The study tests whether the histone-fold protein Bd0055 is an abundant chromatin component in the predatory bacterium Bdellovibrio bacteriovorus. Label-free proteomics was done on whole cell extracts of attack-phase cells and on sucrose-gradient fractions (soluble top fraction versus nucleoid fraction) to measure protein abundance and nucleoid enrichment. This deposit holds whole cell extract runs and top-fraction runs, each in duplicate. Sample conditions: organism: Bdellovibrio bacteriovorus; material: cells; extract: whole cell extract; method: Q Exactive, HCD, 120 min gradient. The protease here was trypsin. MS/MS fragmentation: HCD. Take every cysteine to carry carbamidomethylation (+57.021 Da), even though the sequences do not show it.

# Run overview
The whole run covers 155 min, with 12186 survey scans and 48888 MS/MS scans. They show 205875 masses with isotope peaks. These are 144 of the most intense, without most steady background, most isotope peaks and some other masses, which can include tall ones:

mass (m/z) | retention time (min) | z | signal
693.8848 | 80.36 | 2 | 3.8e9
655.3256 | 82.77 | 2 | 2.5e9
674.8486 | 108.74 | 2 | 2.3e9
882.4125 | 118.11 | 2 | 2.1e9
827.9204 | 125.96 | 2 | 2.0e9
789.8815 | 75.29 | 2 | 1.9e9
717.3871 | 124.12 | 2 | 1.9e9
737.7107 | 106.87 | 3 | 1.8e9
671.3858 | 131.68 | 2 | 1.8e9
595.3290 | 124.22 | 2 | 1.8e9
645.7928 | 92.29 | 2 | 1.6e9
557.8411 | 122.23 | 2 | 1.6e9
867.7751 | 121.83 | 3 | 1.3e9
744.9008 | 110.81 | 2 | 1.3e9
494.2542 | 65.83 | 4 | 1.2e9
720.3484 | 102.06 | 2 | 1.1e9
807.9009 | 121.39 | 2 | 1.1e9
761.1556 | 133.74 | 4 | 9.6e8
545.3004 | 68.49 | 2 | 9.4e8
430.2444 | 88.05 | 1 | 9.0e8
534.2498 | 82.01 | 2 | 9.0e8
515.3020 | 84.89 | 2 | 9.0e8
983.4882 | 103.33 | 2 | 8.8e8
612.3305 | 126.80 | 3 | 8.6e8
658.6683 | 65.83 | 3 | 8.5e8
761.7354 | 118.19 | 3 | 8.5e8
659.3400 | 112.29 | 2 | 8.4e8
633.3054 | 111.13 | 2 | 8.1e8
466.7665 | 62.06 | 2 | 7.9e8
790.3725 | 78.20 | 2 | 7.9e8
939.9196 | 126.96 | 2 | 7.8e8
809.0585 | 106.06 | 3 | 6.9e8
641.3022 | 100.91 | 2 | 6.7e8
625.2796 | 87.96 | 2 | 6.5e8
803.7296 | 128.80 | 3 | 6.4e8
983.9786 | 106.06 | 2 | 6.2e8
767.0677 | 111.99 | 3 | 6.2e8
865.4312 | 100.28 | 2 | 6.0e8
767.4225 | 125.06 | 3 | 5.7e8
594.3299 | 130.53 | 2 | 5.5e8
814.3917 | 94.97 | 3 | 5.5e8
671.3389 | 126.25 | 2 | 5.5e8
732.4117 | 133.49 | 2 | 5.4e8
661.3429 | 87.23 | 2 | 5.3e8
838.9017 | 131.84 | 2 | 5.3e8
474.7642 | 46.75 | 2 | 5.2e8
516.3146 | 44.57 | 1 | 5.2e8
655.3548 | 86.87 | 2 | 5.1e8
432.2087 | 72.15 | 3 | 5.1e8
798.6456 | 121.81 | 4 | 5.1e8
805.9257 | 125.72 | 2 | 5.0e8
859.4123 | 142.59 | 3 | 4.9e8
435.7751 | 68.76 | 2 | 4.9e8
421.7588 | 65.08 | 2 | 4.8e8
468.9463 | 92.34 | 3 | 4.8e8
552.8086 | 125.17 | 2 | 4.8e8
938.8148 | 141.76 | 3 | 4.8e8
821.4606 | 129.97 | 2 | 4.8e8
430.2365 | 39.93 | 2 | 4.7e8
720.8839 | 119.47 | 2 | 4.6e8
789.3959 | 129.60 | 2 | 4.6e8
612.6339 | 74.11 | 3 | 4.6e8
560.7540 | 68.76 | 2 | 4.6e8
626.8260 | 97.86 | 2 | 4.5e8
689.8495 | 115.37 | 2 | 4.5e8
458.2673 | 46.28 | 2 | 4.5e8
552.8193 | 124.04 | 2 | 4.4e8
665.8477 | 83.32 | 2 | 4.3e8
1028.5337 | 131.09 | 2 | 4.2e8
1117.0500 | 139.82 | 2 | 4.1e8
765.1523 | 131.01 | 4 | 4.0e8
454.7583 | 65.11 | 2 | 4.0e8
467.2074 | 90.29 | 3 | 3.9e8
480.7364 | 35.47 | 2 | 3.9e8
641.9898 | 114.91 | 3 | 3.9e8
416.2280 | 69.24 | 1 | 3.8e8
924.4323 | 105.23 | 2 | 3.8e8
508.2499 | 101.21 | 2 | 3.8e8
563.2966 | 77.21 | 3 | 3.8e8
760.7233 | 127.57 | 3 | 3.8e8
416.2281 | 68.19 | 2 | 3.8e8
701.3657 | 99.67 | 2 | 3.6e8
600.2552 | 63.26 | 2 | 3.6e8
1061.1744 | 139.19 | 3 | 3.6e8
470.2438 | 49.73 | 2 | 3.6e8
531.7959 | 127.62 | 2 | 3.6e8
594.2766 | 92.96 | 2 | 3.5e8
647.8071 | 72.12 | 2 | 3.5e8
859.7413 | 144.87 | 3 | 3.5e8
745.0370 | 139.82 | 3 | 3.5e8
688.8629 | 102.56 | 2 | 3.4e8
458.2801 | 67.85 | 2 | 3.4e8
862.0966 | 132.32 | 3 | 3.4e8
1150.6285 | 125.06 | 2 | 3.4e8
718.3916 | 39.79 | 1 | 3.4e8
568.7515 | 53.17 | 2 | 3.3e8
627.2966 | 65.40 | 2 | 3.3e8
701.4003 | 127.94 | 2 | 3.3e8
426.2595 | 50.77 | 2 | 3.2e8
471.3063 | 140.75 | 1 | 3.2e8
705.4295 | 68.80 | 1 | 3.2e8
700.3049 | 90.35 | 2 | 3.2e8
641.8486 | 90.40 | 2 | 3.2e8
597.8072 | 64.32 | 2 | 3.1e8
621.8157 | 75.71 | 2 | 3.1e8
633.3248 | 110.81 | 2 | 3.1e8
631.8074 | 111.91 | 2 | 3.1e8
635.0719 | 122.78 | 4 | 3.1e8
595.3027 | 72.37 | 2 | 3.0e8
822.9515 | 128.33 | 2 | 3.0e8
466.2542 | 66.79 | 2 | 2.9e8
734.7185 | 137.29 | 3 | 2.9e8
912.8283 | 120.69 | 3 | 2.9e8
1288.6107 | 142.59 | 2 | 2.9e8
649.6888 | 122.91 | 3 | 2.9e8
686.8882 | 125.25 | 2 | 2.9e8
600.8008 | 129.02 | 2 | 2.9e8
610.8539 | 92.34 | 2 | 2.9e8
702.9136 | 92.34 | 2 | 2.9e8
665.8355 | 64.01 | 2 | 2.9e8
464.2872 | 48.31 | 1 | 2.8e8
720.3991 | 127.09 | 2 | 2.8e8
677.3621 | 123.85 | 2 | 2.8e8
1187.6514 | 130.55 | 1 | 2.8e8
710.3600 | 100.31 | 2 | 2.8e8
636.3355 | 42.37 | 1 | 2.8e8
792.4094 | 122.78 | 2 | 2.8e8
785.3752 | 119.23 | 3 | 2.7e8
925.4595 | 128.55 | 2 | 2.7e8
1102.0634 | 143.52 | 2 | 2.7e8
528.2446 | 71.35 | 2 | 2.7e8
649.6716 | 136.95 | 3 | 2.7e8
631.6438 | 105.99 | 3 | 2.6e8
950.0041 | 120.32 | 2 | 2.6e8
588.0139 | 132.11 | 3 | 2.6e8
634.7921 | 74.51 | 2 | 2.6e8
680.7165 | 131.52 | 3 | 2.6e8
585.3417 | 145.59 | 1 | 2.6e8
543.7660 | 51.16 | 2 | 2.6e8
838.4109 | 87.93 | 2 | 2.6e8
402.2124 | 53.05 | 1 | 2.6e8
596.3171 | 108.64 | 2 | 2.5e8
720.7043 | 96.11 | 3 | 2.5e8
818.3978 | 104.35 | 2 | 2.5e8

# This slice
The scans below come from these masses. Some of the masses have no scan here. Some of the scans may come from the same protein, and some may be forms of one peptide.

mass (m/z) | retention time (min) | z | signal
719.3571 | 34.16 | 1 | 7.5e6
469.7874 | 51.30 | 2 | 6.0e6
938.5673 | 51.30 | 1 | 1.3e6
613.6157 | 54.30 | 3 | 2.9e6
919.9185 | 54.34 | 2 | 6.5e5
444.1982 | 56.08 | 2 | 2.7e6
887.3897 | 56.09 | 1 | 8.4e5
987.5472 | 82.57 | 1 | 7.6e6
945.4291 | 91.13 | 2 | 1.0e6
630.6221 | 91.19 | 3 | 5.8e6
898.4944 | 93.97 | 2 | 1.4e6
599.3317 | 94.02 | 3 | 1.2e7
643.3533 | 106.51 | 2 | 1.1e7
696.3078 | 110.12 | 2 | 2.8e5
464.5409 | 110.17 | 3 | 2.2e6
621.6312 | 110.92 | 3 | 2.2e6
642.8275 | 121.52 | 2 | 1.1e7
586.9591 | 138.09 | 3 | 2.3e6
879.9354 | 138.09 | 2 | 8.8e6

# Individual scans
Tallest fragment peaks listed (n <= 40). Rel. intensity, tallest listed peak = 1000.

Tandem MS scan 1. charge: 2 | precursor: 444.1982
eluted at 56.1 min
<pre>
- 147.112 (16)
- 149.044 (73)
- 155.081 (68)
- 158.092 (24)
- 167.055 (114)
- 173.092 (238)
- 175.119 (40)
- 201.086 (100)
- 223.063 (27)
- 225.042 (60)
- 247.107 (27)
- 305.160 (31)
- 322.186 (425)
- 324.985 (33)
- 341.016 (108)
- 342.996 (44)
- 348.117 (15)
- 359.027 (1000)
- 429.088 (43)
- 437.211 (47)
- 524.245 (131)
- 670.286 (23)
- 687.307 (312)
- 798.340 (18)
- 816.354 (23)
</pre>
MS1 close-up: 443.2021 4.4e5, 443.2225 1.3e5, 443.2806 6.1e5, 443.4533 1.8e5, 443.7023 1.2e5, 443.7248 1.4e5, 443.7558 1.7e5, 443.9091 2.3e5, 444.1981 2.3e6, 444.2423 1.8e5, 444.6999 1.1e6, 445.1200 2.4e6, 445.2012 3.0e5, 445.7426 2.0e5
Proposed sequence: AEYSDFR (confident, 99%)
Fragment annotation: 322.186 y2+; 687.307 y5+; 173.092 a2+; 524.245 y4+; 201.086 b2+; 437.211 y3+; 175.119 y1+; 305.160 y2-NH3+; 158.092 y1-NH3+; 670.286 y5-NH3+; 816.354 y6+; 798.340 y6-H2O+

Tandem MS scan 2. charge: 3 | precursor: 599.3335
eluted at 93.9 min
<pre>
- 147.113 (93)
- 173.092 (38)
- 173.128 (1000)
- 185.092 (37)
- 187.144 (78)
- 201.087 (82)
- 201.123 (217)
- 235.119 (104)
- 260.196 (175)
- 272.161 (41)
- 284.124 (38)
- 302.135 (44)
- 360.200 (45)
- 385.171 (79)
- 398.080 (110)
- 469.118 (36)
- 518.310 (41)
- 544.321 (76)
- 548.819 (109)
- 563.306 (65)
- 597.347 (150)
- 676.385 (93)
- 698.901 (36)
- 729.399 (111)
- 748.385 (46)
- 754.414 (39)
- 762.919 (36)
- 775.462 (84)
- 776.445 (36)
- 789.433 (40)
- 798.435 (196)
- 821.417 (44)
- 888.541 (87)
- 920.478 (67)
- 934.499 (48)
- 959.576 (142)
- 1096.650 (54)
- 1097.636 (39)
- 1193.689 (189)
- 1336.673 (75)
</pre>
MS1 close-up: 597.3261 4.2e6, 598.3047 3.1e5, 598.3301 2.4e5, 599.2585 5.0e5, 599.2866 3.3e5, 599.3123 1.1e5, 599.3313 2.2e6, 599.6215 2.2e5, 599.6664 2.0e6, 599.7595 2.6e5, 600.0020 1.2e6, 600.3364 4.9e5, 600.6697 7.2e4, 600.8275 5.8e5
Proposed sequence: SIAETTPHALVLSTDLK (confident, 99%)
Fragment annotation: 173.128 a2+; 201.123 b2+; 798.435 y15++; 1193.689 y11+; 260.196 y2+; 597.347 y11++; 959.576 y9+; 548.819 y10++; 235.119 int. PH; 147.113 y1+; 676.385 y6+; 888.541 y8+; 775.462 y7+; 201.087 int. AE; 563.306 y5+; 1096.650 y10+; 302.135 int. AET; 518.310 int. PHALV; 272.161 b3+; 789.433 y15-H2O++; 284.124 int. AET-H2O; 173.092 int. AE-CO; 762.919 y14++

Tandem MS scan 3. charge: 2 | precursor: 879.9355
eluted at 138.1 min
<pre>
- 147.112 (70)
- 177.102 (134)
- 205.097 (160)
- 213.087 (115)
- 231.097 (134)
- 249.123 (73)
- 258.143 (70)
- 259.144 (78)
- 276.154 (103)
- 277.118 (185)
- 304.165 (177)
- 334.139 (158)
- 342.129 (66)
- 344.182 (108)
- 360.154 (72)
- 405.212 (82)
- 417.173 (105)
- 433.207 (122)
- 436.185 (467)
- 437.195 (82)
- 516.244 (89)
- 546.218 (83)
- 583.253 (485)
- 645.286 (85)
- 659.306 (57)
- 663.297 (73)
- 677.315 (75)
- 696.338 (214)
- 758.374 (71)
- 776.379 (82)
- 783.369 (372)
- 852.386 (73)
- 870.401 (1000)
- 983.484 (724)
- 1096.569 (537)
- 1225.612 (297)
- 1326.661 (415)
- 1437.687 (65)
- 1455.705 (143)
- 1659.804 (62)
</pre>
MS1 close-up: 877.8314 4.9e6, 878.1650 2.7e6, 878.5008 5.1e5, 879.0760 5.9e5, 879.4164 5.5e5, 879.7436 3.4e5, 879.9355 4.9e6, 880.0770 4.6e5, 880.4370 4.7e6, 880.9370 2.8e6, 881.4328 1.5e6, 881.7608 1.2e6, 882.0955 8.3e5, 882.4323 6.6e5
Proposed sequence: VGFETELLSSLFCEK (confident, 99%)
Fragment annotation: 870.401 y7+; 983.484 y8+; 1096.569 y9+; 583.253 y4+; 436.185 y3+; 1326.661 y11+; 783.369 y6+; 1225.612 y10+; 696.338 y5+; 277.118 int. FE; 304.165 b3+; 205.097 int. GF; 334.139 int. GFE; 1455.705 y12+; 177.102 int. GF-CO; 231.097 int. ET; 433.207 b4+; 213.087 int. ET-H2O; 344.182 int. TEL; 276.154 y2+; 516.244 b5-H2O+; 645.286 b6-H2O+; 776.379 b7+; 405.212 a4+; 249.123 int. FE-CO; 852.386 y7-H2O+; 663.297 b6+; 758.374 b7-H2O+; 258.143 y2-H2O+; 147.112 y1+; 1437.687 y12-H2O+; 1659.804 y14+

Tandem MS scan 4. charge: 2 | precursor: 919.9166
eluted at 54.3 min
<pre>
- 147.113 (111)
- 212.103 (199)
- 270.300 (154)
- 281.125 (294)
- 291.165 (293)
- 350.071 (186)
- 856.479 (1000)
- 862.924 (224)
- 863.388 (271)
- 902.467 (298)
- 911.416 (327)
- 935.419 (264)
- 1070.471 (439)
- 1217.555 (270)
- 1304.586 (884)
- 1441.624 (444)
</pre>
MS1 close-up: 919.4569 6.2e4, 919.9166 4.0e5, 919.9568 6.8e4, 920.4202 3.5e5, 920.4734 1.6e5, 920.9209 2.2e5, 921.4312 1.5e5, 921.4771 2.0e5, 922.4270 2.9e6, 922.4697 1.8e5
Proposed sequence: NPSVHSFGYQQSDTSGK (fairly confident, 90%)
Fragment annotation: 1304.586 y12+; 1441.624 y13+; 1070.471 y10+; 911.416 p-NH3++; 281.125 b3-H2O+; 291.165 y3+; 1217.555 y11+; 212.103 b2+; 147.113 y1+

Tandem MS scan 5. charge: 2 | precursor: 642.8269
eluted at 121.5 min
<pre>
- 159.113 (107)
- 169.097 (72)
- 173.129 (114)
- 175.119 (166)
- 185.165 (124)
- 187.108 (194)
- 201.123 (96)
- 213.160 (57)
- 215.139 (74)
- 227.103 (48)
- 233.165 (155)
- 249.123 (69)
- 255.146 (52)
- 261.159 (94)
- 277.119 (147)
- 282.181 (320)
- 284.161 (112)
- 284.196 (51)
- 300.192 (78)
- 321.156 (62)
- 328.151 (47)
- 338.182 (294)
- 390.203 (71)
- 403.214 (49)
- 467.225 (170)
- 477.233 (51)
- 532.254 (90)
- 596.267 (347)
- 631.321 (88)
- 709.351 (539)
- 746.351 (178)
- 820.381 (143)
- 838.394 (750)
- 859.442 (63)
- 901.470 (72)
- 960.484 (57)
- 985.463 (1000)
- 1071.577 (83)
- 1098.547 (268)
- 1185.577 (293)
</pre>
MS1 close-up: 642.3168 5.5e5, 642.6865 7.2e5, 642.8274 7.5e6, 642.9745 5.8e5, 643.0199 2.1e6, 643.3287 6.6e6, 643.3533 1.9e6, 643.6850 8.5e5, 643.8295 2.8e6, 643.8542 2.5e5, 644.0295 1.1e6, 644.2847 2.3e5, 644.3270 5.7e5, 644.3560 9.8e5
Proposed sequence: VSLFEIEEYR (confident, 99%)
Fragment annotation: 985.463 y7+; 838.394 y6+; 709.351 y5+; 596.267 y4+; 282.181 b3-H2O+; 338.182 y2+; 1185.577 y9+; 1098.547 y8+; 187.108 b2+; 467.225 y3+; 175.119 y1+; 233.165 int. LF-CO; 277.119 int. FE; 820.381 y6-H2O+; 173.129 int. SL-CO; 159.113 a2+; 201.123 int. SL; 261.159 int. LF; 300.192 b3+; 169.097 b2-H2O+; 390.203 int. LFE; 249.123 int. FE-CO; 321.156 y2-NH3+; 477.233 int. SLFE

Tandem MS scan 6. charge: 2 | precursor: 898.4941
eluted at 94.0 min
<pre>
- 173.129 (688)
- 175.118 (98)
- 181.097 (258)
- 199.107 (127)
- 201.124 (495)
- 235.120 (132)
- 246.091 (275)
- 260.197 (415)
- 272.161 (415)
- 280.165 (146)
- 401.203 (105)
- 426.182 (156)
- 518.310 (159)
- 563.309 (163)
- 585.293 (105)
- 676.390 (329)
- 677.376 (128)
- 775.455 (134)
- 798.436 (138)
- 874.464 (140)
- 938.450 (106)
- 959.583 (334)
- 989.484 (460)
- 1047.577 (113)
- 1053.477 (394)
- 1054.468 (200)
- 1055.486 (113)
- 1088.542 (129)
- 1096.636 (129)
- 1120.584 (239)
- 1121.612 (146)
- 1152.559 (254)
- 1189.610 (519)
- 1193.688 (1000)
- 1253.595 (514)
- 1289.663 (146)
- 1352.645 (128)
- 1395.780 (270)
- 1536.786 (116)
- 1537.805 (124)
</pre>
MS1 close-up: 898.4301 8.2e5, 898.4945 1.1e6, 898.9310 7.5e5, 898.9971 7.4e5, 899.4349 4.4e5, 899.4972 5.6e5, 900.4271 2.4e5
The same neutral mass as scan 2, in a different charge state and at about the same time. Shared peaks include that scan's y2+, y5+, y6+, y7+, y9+, y10+, y11+ and y15++.
Proposed sequence: SIAETTPHALVLSTDLK (confident, 99%)
Fragment annotation: 1193.688 y11+; 173.129 a2+; 201.124 b2+; 260.197 y2+; 272.161 b3+; 959.583 y9+; 676.390 y6+; 1395.780 y13+; 181.097 int. TP-H2O; 1120.584 b11+; 563.309 y5+; 518.310 int. PHALV; 798.436 y15++; 775.455 y7+; 235.120 int. PH; 1096.636 y10+; 199.107 int. TP; 1536.786 b15+; 401.203 b4+; 585.293 b6-H2O+
Likely co-fragmented peptide: MNPTVTVDNM[Oxidation]NFIQR [z=2] - 175.118 y1+; 246.091 b2+; 677.376 y5+; 938.450 y7+; 1053.477 y8+; 1253.595 y10+

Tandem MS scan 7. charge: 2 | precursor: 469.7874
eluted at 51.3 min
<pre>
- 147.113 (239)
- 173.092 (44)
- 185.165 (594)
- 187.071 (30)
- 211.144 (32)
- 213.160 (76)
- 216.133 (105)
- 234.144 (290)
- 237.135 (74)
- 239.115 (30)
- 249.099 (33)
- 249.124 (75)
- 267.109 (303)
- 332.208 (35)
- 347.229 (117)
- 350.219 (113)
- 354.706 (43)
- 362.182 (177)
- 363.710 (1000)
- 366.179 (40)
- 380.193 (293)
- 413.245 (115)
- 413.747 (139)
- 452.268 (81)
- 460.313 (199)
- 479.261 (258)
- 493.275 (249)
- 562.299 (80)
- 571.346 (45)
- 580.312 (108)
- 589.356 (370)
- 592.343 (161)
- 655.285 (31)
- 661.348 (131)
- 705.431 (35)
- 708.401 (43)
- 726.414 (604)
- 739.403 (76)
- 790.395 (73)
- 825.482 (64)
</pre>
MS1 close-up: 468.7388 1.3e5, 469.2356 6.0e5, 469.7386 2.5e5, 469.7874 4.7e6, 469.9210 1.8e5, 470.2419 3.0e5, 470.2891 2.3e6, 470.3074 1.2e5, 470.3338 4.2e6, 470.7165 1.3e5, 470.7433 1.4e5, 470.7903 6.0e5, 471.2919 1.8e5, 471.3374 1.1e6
Proposed sequence: LVHEILSK (confident, 99%)
Fragment annotation: 363.710 y6++; 726.414 y6+; 185.165 a2+; 589.356 y5+; 267.109 int. HE; 380.193 int. HEI; 234.144 y2+; 479.261 b4+; 493.275 int. HEIL; 147.113 y1+; 460.313 y4+; 362.182 int. HEI-H2O; 592.343 b5+; 347.229 y3+; 413.245 y7++; 350.219 b3+; 216.133 y2-H2O+; 213.160 b2+; 237.135 int. VH; 825.482 y7+; 571.346 y5-H2O+; 354.706 y6-H2O++; 708.401 y6-H2O+; 366.179 int. VHE; 705.431 b6+; 332.208 b3-H2O+; 249.099 int. HE-H2O; 239.115 int. HE-CO

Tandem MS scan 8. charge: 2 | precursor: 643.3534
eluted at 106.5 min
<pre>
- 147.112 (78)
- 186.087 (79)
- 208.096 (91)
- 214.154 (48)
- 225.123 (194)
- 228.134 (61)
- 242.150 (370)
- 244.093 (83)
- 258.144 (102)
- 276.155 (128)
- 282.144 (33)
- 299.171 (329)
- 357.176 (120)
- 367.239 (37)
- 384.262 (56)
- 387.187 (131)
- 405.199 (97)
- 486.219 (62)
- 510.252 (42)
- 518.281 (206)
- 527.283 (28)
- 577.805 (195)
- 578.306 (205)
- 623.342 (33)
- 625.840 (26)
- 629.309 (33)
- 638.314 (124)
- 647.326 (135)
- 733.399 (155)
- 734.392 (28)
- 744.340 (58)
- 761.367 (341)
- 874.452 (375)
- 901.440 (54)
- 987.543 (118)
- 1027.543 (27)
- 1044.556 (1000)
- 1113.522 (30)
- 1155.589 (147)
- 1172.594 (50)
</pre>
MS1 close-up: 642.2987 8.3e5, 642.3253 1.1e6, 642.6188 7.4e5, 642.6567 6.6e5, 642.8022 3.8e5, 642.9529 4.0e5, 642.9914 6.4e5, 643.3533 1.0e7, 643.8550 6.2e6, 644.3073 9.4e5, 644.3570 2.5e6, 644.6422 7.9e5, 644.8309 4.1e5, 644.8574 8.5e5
Proposed sequence: IQGLLNELEEK (confident, 99%)
Fragment annotation: 1044.556 y9+; 874.452 y7+; 242.150 b2+; 761.367 y6+; 299.171 b3+; 518.281 y4+; 578.306 y10-H2O++ isotope; 577.805 y10-H2O++; 225.123 b2-NH3+; 1155.589 y10-NH3+; 647.326 y5+; 387.187 y3-H2O+; 276.155 y2+; 357.176 int. LNE; 987.543 y8+; 258.144 y2-H2O+; 405.199 y3+; 244.093 int. NE; 186.087 int. QG; 147.112 y1+; 486.219 int. NELE; 228.134 int. LN; 744.340 y6-NH3+; 214.154 a2+; 282.144 b3-NH3+; 629.309 y5-H2O+

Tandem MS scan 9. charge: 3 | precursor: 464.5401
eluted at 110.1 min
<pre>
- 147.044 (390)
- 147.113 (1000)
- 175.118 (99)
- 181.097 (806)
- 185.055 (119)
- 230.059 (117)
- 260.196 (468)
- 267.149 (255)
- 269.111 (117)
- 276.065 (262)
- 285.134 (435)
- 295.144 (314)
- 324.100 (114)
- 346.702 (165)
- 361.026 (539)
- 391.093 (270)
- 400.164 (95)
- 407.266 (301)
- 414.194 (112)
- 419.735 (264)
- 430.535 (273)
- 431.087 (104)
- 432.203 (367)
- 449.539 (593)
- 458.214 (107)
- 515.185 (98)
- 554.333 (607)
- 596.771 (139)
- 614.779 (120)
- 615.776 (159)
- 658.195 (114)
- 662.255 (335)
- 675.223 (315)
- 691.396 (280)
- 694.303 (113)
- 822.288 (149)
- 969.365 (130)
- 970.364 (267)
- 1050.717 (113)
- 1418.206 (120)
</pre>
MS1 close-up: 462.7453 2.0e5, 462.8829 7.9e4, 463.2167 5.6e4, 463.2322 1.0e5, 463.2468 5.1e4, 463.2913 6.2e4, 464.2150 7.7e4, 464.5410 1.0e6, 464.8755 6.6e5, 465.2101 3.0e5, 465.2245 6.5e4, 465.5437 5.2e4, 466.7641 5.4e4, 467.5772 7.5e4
Proposed sequence: YCDDFHFFIK (confident, 99%)
Fragment annotation: 147.113 y1+; 554.333 y4+; 260.196 y2+; 432.203 int. FHF; 407.266 y3+; 691.396 y5+; 391.093 int. CDD; 419.735 y6++; 614.779 y9++; 324.100 b2+; 515.185 int. DDFH; 400.164 int. DFH

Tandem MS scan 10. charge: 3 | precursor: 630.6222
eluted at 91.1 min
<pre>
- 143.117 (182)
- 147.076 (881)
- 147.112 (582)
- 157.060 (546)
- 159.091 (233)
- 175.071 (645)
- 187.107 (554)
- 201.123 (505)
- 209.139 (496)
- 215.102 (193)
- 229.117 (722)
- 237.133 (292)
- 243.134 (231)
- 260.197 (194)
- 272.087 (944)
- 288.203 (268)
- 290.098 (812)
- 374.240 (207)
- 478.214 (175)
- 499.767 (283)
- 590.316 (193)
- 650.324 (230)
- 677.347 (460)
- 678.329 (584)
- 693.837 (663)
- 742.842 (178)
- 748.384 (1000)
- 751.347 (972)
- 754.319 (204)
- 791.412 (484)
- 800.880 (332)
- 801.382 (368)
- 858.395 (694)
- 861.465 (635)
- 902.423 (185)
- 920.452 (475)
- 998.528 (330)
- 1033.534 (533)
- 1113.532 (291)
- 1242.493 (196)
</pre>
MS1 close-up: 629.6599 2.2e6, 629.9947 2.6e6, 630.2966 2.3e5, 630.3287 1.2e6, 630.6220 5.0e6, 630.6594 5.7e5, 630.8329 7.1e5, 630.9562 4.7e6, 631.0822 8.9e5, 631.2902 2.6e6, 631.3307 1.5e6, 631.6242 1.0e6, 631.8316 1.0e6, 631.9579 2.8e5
Proposed sequence: SSDVDSWDHLASSENIK (confident, 99%)
Fragment annotation: 748.384 y7+; 751.347 y13++; 272.087 b3-H2O+; 147.076 a2+; 290.098 b3+; 858.395 y15++; 693.837 y12++; 175.071 b2+; 861.465 y8+; 147.112 y1+; 187.107 int. DV-CO; 157.060 b2-H2O+; 677.347 y6+; 801.382 y14++ isotope; 800.880 y14++; 998.528 y9+; 499.767 y9++; 159.091 imm. W; 650.324 y11++; 374.240 y3+; 260.197 y2+; 590.316 y5+; 215.102 int. DV; 742.842 y13-NH3++

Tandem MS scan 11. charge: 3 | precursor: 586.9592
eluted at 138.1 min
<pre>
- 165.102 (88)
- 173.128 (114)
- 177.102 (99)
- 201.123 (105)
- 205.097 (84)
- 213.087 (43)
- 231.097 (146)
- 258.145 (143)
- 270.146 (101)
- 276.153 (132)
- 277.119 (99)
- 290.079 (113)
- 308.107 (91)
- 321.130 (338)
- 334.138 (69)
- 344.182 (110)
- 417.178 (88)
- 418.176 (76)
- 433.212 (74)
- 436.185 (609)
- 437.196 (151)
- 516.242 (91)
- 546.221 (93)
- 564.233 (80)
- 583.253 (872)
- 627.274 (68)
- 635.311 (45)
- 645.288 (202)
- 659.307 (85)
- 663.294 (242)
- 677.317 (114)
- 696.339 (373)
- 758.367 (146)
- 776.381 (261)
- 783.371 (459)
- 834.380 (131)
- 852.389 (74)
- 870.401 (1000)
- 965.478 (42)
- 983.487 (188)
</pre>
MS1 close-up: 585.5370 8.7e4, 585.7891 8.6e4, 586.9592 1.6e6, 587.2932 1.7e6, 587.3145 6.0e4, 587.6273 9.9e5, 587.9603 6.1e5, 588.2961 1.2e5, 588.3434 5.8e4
The same neutral mass as scan 3, at another charge and at about the same time. Recurring here: scan 3's b7+, y2+, y3+, y4+, y5+, y6+, y7+ and y8+.
Proposed sequence: VGFETELLSSLFCEK (confident, 99%)
Fragment annotation: 870.401 y7+; 583.253 y4+; 436.185 y3+; 783.371 y6+; 696.339 y5+; 776.381 b7+; 663.294 b6+; 645.288 b6-H2O+; 983.487 y8+; 231.097 int. ET; 758.367 b7-H2O+; 258.145 y2-H2O+; 276.153 y2+; 173.128 int. LS-CO; 290.079 int. CE; 344.182 int. TEL; 201.123 int. LS; 277.119 int. FE; 177.102 int. GF-CO; 516.242 b5-H2O+; 308.107 int. FC; 205.097 int. GF; 418.176 y3-H2O+; 433.212 b4+; 852.389 y7-H2O+; 334.138 int. GFE; 213.087 int. ET-H2O; 965.478 y8-H2O+

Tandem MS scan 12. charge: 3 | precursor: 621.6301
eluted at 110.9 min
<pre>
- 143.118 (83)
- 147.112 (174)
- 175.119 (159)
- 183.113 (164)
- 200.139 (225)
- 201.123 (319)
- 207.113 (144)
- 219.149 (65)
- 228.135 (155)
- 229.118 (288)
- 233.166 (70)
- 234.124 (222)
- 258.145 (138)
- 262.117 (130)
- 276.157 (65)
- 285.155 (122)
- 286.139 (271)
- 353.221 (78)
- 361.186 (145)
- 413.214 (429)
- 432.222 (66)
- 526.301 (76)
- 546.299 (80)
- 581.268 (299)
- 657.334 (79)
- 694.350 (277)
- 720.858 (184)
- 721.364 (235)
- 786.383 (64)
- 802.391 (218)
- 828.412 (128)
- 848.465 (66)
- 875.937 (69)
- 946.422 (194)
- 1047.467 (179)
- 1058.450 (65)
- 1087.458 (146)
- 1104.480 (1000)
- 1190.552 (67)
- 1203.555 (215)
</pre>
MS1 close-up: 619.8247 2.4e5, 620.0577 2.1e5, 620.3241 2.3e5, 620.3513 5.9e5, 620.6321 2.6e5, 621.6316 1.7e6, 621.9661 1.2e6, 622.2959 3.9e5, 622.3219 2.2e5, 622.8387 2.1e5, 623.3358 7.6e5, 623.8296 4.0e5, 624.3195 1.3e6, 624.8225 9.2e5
Proposed sequence: IDGLNFVGTCEMLHEK (confident, 99%)
Fragment annotation: 1104.480 y9+; 413.214 y3+; 201.123 a2+; 229.118 b2+; 286.139 b3+; 200.139 int. LN-CO; 234.124 int. NF-CO; 1203.555 y10+; 946.422 y7+; 1047.467 y8+; 147.112 y1+; 228.135 int. LN; 1087.458 y9-NH3+; 361.186 int. NFV; 207.113 y3++; 258.145 a3+; 262.117 int. NF; 285.155 int. GLN; 657.334 y5+; 526.301 y4+; 432.222 int. GLNF; 276.157 y2+; 786.383 y6+

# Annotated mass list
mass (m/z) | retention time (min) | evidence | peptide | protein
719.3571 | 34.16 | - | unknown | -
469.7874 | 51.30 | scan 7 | LVHEILSK | Uncharacterized protein (Q6MJT8)
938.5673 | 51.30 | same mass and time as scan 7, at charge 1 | LVHEILSK | Uncharacterized protein (Q6MJT8)
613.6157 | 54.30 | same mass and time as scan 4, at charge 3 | NPSVHSFGYQQSDTSGK | Uncharacterized protein (Q6MJT8)
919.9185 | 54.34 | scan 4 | NPSVHSFGYQQSDTSGK | Uncharacterized protein (Q6MJT8)
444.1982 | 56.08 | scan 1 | AEYSDFR | Uncharacterized protein (Q6MJT8)
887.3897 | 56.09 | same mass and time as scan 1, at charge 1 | AEYSDFR | Uncharacterized protein (Q6MJT8)
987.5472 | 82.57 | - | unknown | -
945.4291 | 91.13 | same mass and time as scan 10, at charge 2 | SSDVDSWDHLASSENIK | Uncharacterized protein (Q6MJT8)
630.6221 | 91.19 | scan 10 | SSDVDSWDHLASSENIK | Uncharacterized protein (Q6MJT8)
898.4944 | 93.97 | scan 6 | SIAETTPHALVLSTDLK | Uncharacterized protein (Q6MJT8)
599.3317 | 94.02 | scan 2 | SIAETTPHALVLSTDLK | Uncharacterized protein (Q6MJT8)
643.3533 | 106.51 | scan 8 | IQGLLNELEEK | Uncharacterized protein (Q6MJT8)
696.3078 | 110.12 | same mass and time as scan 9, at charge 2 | YCDDFHFFIK | Uncharacterized protein (Q6MJT8)
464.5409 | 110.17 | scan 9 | YCDDFHFFIK | Uncharacterized protein (Q6MJT8)
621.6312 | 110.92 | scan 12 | IDGLNFVGTCEMLHEK | Uncharacterized protein (Q6MJT8)
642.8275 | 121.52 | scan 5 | VSLFEIEEYR | Uncharacterized protein (Q6MJT8)
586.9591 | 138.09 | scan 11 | VGFETELLSSLFCEK | Uncharacterized protein (Q6MJT8)
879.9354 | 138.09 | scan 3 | VGFETELLSSLFCEK | Uncharacterized protein (Q6MJT8)

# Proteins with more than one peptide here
- Scans 1, 2, 3, 4, 5, 6, 7, 8, 9, 10, 11 and 12: 10 peptides of Uncharacterized protein (Bd2680, Q6MJT8). These scans cover residues 297-304, 317-332, 360-376, 444-458, 473-489, 497-503, 508-524, 611-620, 628-638 and 652-661 of its 1572 residues.